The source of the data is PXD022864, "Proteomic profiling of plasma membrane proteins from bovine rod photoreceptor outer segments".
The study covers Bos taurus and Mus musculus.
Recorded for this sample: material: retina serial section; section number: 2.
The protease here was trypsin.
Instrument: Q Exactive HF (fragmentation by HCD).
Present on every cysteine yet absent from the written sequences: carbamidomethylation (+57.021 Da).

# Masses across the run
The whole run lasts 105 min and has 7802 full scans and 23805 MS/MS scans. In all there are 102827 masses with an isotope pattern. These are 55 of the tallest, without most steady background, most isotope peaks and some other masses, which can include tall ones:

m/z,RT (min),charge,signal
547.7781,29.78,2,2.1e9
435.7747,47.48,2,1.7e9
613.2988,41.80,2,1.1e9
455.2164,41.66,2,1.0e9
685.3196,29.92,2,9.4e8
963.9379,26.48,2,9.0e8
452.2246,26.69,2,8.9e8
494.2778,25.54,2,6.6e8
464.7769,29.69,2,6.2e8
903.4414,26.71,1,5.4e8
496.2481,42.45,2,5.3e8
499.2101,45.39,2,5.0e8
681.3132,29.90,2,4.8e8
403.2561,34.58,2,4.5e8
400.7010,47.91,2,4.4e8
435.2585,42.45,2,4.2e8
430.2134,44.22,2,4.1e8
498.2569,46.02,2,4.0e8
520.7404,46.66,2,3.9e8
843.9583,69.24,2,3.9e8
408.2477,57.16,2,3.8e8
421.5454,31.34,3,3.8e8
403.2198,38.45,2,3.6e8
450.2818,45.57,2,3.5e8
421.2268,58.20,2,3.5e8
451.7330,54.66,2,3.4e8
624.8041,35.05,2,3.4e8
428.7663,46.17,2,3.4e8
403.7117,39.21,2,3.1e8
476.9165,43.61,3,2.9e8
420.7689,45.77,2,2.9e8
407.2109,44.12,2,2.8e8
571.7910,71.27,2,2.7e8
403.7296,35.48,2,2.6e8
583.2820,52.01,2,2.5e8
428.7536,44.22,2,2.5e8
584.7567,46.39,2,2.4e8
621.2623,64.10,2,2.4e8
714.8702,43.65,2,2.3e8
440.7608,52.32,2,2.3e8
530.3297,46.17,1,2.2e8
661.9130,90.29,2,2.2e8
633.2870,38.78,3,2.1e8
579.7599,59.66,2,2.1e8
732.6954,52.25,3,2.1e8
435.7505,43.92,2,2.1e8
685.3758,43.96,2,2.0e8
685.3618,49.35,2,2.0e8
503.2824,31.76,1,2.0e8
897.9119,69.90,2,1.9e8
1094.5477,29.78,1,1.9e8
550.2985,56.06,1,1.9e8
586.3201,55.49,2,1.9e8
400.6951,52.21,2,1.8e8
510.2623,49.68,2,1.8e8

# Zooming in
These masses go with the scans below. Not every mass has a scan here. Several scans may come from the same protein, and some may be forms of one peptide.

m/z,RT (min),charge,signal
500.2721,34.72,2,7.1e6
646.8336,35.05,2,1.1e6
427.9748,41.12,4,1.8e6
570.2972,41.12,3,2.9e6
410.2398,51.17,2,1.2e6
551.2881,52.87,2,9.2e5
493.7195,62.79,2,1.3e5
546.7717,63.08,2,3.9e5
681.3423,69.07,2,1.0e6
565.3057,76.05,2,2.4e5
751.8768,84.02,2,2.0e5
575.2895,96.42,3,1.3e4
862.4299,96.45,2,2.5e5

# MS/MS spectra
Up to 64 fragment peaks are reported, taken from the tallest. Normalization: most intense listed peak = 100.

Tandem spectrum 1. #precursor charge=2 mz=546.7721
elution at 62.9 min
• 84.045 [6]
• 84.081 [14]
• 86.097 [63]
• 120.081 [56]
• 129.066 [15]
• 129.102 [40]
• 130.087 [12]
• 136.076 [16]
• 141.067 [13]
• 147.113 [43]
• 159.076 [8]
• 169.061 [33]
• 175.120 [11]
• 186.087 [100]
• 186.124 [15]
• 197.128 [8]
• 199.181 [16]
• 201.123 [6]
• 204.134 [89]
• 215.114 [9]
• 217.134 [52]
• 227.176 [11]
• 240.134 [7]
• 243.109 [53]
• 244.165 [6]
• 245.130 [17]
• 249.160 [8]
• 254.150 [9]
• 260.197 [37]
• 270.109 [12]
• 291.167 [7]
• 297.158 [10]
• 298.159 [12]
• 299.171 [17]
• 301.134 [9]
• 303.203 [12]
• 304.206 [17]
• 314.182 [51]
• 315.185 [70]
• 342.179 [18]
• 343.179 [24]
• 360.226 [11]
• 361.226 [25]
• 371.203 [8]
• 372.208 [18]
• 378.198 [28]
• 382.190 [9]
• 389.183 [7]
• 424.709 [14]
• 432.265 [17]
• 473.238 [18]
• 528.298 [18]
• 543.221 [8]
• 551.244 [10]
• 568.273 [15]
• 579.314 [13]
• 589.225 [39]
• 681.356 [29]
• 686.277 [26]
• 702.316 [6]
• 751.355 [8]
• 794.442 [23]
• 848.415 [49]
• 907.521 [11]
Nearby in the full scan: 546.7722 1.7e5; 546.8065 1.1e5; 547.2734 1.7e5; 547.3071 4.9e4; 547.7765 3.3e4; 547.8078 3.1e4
Ions assigned: {"86.097": "imm. L/I", "120.081": "imm. F", "217.134": "a2", "848.415": "y8", "147.113": "y1", "129.102": "y1-18", "589.225": "internal PGDFGD", "260.197": "y2", "473.238": "y9(2+)", "342.179": "b3", "245.130": "b2", "424.709": "y8(2+)", "84.081": "imm. K-17", "579.314": "y5", "270.109": "internal PGD", "130.087": "y1-17", "751.355": "y7"}
Peptide: FPPGDFGDIK, confident
Source protein: Retinal guanylyl cyclase 2 (Gucy2f, Q5SDA5)

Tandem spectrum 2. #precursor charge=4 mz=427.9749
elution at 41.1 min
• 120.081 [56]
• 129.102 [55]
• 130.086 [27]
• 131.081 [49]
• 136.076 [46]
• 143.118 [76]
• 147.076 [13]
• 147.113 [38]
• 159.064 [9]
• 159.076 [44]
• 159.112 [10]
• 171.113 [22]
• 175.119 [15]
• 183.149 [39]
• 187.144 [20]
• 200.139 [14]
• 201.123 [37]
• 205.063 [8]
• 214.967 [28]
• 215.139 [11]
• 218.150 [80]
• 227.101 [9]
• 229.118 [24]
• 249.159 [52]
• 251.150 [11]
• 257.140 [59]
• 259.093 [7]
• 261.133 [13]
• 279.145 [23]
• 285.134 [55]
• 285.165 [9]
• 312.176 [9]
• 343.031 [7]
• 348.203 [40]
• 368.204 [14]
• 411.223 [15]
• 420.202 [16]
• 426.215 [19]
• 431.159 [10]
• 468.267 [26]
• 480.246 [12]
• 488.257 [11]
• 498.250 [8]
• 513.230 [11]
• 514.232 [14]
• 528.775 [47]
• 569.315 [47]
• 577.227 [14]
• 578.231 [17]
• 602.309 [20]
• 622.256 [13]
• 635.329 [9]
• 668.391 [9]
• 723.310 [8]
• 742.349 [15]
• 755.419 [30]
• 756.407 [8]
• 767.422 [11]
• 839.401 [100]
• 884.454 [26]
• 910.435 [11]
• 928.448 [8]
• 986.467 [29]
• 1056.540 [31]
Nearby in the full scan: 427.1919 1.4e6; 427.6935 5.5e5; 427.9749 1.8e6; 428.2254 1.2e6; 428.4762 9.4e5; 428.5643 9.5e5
Ions assigned: {"218.150": "y2", "120.081": "imm. F", "129.102": "y1-18", "131.081": "a2", "528.775": "y11(2+)", "159.076": "b2", "348.203": "internal PIH", "147.113": "y1", "201.123": "y2-17", "1056.540": "y11", "130.086": "y1-17", "884.454": "y9-18", "602.309": "y12(2+)", "368.204": "internal PGGR", "200.139": "y2-18", "480.246": "y10(2+)", "488.257": "b5-18", "635.329": "b6-18"}
Peptide: GTPIHFPGGRPTSADAK, fairly confident
Source protein: Retinal guanylyl cyclase 2 (Gucy2f, Q5SDA5)

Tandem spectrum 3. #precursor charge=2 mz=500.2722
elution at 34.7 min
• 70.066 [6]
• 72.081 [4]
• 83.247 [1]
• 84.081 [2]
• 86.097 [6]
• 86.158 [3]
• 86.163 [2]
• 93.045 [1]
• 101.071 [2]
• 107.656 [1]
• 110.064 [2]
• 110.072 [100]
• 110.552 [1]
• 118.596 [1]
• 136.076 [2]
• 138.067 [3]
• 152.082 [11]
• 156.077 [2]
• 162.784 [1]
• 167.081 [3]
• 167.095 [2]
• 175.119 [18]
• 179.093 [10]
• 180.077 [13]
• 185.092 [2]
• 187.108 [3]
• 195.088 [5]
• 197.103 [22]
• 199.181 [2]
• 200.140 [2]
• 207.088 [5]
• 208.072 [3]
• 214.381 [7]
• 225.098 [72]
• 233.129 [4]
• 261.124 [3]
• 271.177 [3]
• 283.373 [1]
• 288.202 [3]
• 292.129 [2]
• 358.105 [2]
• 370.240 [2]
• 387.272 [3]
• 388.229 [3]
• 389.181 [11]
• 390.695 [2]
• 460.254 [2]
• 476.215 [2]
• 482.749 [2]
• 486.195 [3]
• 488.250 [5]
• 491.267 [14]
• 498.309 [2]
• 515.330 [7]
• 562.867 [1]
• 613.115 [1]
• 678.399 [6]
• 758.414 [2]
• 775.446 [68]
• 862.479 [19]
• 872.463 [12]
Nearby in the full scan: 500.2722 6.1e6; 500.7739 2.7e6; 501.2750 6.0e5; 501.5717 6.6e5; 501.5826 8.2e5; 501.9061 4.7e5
Ions assigned: {"110.072": "imm. H", "225.098": "b2", "775.446": "y6", "197.103": "a2", "862.479": "y7", "175.119": "y1", "491.267": "precursor-18(2+)", "389.181": "internal PYQ", "515.330": "y4", "678.399": "y5", "86.097": "imm. L/I", "70.066": "imm. P", "488.250": "internal PYQV", "207.088": "b2-18", "233.129": "internal PY-28", "72.081": "imm. V", "388.229": "y6(2+)", "387.272": "y3", "288.202": "y2", "261.124": "internal PY", "271.177": "y2-17", "167.081": "internal SP-18", "136.076": "imm. Y", "101.071": "imm. Q", "758.414": "y6-17", "292.129": "internal YQ", "185.092": "internal SP", "498.309": "y4-17", "476.215": "internal SPYQ"}
Peptide: HSPYQVLR, confident
Source protein: Retinal guanylyl cyclase 2 (Gucy2f, Q5SDA5)

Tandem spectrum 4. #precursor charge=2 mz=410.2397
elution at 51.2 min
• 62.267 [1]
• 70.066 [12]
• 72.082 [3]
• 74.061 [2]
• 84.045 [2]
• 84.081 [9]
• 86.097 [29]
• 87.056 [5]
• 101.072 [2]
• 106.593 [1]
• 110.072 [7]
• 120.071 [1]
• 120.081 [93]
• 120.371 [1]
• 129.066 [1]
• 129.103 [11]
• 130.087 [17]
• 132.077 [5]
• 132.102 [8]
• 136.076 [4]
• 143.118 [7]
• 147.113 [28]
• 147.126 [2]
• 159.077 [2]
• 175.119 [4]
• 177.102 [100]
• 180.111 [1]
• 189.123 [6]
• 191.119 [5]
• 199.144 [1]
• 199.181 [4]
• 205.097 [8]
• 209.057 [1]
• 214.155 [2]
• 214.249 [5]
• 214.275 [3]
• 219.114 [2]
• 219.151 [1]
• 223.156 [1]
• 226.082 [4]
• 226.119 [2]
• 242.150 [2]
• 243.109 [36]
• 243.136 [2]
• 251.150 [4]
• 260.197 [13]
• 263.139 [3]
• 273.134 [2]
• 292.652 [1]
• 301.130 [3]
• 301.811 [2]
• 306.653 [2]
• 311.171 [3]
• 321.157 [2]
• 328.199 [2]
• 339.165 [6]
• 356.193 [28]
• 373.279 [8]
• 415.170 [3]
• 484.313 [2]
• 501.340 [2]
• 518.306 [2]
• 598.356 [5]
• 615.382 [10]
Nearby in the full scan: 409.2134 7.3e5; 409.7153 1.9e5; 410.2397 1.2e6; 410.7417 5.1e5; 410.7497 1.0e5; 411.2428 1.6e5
Ions assigned: {"177.102": "a2", "120.081": "imm. F", "243.109": "internal NQ", "86.097": "imm. L/I", "147.113": "y1", "356.193": "internal NQL", "130.087": "y1-17", "260.197": "y2", "129.103": "y1-18", "615.382": "y5", "84.081": "imm. K-17", "205.097": "b2", "373.279": "y3", "87.056": "imm. N", "598.356": "y5-17", "301.130": "b3-18", "484.313": "y4-17", "84.045": "imm. Q-17", "101.072": "imm. Q", "242.150": "internal QL", "214.155": "internal QL-28", "501.340": "y4"}
Peptide: GFNQLIK, confident
Source protein: Retinal guanylyl cyclase 2 (Gucy2f, Q5SDA5)

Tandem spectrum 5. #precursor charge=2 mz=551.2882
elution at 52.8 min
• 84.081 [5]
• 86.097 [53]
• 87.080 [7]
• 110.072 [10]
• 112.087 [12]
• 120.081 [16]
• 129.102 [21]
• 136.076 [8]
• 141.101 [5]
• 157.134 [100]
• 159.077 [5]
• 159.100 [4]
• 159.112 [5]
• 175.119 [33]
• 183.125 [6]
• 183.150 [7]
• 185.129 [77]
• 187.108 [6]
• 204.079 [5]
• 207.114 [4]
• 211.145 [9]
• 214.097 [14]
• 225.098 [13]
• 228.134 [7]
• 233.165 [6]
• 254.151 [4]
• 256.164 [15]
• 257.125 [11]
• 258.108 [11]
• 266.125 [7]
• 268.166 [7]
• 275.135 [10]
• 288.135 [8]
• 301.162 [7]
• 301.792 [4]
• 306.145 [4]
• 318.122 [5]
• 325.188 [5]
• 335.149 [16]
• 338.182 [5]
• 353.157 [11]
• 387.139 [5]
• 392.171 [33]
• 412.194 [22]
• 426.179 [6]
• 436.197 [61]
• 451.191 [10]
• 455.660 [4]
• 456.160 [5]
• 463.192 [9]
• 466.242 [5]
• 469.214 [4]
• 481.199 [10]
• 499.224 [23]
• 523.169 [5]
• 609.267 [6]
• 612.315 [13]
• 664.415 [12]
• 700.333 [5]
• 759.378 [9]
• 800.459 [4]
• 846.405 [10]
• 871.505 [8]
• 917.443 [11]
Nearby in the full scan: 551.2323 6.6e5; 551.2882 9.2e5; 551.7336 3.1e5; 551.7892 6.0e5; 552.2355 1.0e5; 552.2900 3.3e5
Ions assigned: {"157.134": "a2", "185.129": "b2", "86.097": "imm. L/I", "499.224": "y4", "412.194": "y3", "335.149": "internal SHQ-18", "120.081": "imm. F", "256.164": "b3", "612.315": "y5", "225.098": "internal SH", "353.157": "internal SHQ", "258.108": "y2-17", "257.125": "y2-18", "917.443": "y8", "110.072": "imm. H", "846.405": "y7", "275.135": "y2", "759.378": "y6", "288.135": "internal ASF-18", "266.125": "internal HQ", "325.188": "b4-18", "466.242": "internal ISHQ", "338.182": "internal ISH", "159.077": "internal AS", "306.145": "internal ASF"}
Peptide: ALASFISHQQ, confident
Source protein: Retinal guanylyl cyclase 2 (Gucy2f, Q5SDA5)

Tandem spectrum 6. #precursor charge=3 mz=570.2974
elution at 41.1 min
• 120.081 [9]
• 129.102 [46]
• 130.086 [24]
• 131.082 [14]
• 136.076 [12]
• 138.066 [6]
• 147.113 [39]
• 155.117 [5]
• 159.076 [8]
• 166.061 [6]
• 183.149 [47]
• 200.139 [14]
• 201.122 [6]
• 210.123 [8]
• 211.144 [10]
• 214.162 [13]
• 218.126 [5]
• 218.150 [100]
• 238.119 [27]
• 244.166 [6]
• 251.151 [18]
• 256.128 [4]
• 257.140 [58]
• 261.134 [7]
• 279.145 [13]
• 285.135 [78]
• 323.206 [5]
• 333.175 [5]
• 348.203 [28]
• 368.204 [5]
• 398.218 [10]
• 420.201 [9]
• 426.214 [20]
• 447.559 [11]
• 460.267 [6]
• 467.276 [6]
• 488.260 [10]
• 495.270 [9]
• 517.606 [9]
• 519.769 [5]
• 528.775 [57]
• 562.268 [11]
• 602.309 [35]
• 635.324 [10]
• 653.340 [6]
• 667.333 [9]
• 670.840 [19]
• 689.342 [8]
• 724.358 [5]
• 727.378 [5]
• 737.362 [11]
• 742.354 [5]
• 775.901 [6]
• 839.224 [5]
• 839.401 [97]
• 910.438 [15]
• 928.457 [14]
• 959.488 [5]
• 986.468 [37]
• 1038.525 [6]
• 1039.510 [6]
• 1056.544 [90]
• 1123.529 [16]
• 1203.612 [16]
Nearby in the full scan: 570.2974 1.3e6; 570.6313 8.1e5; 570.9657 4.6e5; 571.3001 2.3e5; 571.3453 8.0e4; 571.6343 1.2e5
Same neutral mass as scan 2, in a different charge state and at about the same time. Recurring here: that scan's b2, y1, y2, y11, y11(2+) and y12(2+).
Ions assigned: {"218.150": "y2", "1056.544": "y11", "285.135": "internal HF", "257.140": "internal HF-28", "528.775": "y11(2+)", "183.149": "internal PI-28", "129.102": "y1-18", "147.113": "y1", "602.309": "y12(2+)", "348.203": "internal PIH", "238.119": "b3-18", "130.086": "y1-17", "670.840": "y13(2+)", "251.151": "internal IH", "1203.612": "y12", "131.082": "a2", "200.139": "y2-18", "737.362": "b15-18(2+)", "635.324": "b6-18", "488.260": "b5-18", "398.218": "internal IHF", "211.144": "internal PI", "120.081": "imm. F", "495.270": "internal PIHF", "517.606": "y15(3+)", "159.076": "b2", "689.342": "y7", "1038.525": "y11-18", "1039.510": "y11-17", "653.340": "b6", "775.901": "y15(2+)", "201.122": "y2-17", "333.175": "y3", "368.204": "internal PGGR", "727.378": "y14(2+)", "959.488": "y10", "519.769": "y11-18(2+)", "256.128": "b3"}
Peptide: GTPIHFPGGRPTSADAK, confident
Source protein: Retinal guanylyl cyclase 2 (Gucy2f, Q5SDA5)

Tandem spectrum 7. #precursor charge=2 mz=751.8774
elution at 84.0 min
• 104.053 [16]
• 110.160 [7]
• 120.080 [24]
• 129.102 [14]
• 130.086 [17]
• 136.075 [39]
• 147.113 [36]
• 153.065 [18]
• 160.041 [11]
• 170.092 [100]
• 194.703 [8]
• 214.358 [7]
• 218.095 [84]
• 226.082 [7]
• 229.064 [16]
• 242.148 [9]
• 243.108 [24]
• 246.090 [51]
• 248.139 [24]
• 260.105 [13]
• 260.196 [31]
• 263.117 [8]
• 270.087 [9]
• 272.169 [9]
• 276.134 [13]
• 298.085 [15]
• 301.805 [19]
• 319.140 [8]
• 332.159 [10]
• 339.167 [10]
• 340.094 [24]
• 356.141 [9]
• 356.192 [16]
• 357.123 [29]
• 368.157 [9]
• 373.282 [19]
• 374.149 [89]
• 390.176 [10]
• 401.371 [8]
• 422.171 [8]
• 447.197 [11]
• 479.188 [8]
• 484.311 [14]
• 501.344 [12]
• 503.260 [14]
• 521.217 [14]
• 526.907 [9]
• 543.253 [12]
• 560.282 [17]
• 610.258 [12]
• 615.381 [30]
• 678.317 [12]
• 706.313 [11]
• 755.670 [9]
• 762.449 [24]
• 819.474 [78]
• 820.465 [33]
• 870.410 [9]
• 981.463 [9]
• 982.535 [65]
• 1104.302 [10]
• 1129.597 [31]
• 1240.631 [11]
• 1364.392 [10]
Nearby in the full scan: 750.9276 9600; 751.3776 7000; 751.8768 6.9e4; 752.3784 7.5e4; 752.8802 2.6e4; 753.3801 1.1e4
Relative to scan 4, this peptide measures about 683.28 Da heavier. Recurring here: scan 4's y1, y2, y3, y4 and y5.
Ions assigned: {"374.149": "b3", "218.095": "a2", "819.474": "y7", "982.535": "y8", "246.090": "b2", "136.075": "imm. Y", "147.113": "y1", "1129.597": "y9", "260.196": "y2", "615.381": "y5", "357.123": "b3-17", "243.108": "internal NQ", "762.449": "y6", "120.080": "imm. F", "248.139": "internal QF-28", "373.282": "y3", "130.086": "y1-17", "104.053": "imm. M", "356.192": "internal NQL", "229.064": "b2-17", "521.217": "b4", "484.311": "y4-17", "129.102": "y1-18", "503.260": "internal FNQL", "260.105": "internal MQ", "276.134": "internal QF", "501.344": "y4", "1240.631": "y10-17", "447.197": "internal GFNQ", "390.176": "internal FNQ", "368.157": "internal FYG", "356.141": "b3-18", "242.148": "internal QL", "319.140": "internal GFN"}
Peptide: NMQFYGFNQLIK, confident
Source protein: Retinal guanylyl cyclase 2 (Gucy2f, Q5SDA5)

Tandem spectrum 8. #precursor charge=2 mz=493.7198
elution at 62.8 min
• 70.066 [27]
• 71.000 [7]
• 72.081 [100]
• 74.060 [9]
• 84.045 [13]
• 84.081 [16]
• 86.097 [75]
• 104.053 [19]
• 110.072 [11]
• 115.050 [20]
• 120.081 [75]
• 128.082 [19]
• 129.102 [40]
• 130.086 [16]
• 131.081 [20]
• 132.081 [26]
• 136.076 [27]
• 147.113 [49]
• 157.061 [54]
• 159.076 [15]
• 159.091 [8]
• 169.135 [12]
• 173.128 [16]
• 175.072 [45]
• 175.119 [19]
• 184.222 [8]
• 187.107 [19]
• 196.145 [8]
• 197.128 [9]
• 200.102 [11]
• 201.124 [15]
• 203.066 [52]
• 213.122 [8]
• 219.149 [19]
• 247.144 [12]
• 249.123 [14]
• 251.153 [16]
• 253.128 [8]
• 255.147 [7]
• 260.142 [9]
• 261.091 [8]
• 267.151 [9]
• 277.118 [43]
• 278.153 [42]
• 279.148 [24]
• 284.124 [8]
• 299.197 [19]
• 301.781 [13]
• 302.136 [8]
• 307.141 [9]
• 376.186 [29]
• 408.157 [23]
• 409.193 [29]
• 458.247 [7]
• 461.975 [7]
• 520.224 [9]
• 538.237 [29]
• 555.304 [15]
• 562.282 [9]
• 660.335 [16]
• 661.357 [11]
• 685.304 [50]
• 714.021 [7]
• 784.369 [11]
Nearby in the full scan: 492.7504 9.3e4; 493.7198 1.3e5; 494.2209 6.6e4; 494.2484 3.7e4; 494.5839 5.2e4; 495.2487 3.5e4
Ions assigned: {"72.081": "imm. V", "120.081": "imm. F", "203.066": "b2", "685.304": "y5", "147.113": "y1", "175.072": "a2", "278.153": "y2", "129.102": "y1-18", "538.237": "y4", "409.193": "y3", "376.186": "internal VFE", "408.157": "internal FEM", "104.053": "imm. M", "84.081": "imm. K-17", "130.086": "y1-17", "84.045": "imm. E-18", "784.369": "y6", "520.224": "y4-18", "260.142": "y2-18", "302.136": "b3", "284.124": "b3-18"}
Peptide: SDVFEMMK, confident
Source protein: Retinal guanylyl cyclase 2 (Gucy2f, Q5SDA5)

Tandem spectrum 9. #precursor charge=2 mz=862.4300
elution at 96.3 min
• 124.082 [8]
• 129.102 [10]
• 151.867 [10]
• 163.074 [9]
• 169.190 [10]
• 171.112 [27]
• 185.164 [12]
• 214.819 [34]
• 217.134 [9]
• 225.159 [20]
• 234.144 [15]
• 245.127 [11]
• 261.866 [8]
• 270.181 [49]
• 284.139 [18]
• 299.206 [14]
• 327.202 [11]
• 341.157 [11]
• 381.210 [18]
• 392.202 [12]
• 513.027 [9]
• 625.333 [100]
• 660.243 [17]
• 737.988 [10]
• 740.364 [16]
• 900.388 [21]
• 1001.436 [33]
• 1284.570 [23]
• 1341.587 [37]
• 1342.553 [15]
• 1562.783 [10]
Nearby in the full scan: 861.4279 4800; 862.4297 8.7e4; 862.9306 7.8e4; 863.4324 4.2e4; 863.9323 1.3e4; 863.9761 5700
Ions assigned: {"625.333": "y5", "270.181": "b3", "1341.587": "y11", "1001.436": "y8", "171.112": "b2", "1284.570": "y10", "900.388": "y7", "381.210": "y3", "284.139": "internal PW", "660.243": "internal PWTCD", "740.364": "y6", "234.144": "y2", "341.157": "internal GPW", "245.127": "internal PF", "327.202": "internal GVIG", "129.102": "y1-18", "217.134": "internal PF-28"}
Peptide: IGVIGPWTCDPFFSK, confident
Source protein: Retinal guanylyl cyclase 2 (Gucy2f, Q5SDA5)

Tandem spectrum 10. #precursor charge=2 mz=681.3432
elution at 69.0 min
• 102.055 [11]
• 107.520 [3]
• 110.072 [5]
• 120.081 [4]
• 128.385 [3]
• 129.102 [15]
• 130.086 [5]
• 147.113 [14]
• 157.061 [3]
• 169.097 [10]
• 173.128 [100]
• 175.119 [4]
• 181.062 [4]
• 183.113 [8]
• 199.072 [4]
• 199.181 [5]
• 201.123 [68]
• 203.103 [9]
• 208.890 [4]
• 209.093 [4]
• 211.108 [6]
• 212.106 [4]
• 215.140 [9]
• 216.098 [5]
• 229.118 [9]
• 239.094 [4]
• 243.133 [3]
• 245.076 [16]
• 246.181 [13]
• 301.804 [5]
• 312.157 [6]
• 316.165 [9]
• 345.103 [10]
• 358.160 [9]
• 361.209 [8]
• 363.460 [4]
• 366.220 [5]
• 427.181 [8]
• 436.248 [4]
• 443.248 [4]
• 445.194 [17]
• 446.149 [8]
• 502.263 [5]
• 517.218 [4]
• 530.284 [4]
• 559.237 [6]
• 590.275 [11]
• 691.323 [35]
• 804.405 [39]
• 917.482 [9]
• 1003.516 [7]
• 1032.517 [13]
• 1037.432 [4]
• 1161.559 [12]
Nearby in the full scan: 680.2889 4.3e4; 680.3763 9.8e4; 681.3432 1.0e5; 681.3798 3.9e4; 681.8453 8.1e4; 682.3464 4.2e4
Ions assigned: {"173.128": "a2", "201.123": "b2", "804.405": "y7", "691.323": "y6", "445.194": "b4", "245.076": "internal ED", "129.102": "y1-18", "147.113": "y1", "246.181": "y2", "1032.517": "y9", "1161.559": "y10", "590.275": "y5", "102.055": "imm. E", "345.103": "internal NDD", "229.118": "internal DI", "917.482": "y8", "358.160": "internal LED", "215.140": "internal LT", "183.113": "b2-18", "427.181": "b4-18", "446.149": "internal TNDD", "361.209": "y3", "312.157": "b3-18", "130.086": "y1-17", "216.098": "internal TN", "443.248": "internal DILT", "243.133": "internal LE"}
Peptide: SLEDILTNDDVK, confident
Source protein: Retinal guanylyl cyclase 2 (Gucy2f, Q5SDA5)

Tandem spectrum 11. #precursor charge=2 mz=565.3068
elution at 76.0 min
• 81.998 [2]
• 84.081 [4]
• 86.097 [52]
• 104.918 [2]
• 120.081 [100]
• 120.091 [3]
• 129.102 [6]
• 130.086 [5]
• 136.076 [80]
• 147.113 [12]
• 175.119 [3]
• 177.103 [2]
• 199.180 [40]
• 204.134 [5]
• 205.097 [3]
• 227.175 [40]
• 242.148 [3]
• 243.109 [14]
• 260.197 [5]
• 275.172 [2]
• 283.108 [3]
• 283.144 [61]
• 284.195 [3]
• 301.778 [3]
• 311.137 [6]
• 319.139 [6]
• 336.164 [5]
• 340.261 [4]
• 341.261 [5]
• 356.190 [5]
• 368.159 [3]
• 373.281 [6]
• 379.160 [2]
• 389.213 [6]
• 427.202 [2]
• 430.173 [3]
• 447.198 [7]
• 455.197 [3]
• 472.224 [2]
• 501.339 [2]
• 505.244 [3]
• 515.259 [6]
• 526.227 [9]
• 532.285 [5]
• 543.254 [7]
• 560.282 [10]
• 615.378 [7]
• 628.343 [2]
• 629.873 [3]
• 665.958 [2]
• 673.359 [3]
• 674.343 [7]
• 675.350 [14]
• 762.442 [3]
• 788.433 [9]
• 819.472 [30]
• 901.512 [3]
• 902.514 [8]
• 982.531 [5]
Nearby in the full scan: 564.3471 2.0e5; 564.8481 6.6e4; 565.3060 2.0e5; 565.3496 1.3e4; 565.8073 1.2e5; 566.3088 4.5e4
Against scan 4, this peptide measures about 310.13 Da heavier. Recurring here: that scan's y1, y2, y3, y4 and y5.
Ions assigned: {"120.081": "imm. F", "136.076": "imm. Y", "283.144": "a2", "86.097": "imm. L/I", "227.175": "internal LI", "199.180": "internal LI-28", "819.472": "y7", "243.109": "internal NQ", "147.113": "y1", "447.198": "internal GFNQ", "615.378": "y5", "129.102": "y1-18", "319.139": "internal GFN", "311.137": "b2", "373.281": "y3", "982.531": "y8", "356.190": "internal NQL", "130.086": "y1-17", "260.197": "y2", "84.081": "imm. K-17", "762.442": "y6", "205.097": "internal GF", "242.148": "internal QL", "368.159": "b3", "177.103": "internal GF-28", "501.339": "y4"}
Peptide: FYGFNQLIK, confident
Source protein: Retinal guanylyl cyclase 2 (Gucy2f, Q5SDA5)

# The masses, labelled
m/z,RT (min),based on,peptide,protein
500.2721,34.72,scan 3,HSPYQVLR,Gucy2f
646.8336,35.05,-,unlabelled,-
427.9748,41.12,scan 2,GTPIHFPGGRPTSADAK,Gucy2f
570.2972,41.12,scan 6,GTPIHFPGGRPTSADAK,Gucy2f
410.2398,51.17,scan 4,GFNQLIK,Gucy2f
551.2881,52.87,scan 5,ALASFISHQQ,Gucy2f
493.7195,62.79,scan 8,SDVFEMMK,Gucy2f
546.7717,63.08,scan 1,FPPGDFGDIK,Gucy2f
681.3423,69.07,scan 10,SLEDILTNDDVK,Gucy2f
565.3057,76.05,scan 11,FYGFNQLIK,Gucy2f
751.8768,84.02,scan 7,NMQFYGFNQLIK,Gucy2f
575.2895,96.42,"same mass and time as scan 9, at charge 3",IGVIGPWTCDPFFSK,Gucy2f
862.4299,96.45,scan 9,IGVIGPWTCDPFFSK,Gucy2f

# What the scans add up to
- Scans 1, 2, 3, 4, 5, 6, 7, 8, 9, 10 and 11: 10 peptides of Retinal guanylyl cyclase 2 (Gucy2f, Q5SDA5). These scans cover residues 55-69, 109-118, 292-299, 384-395, 435-451, 576-585, 592-599 and 630-641 of its 1108 residues.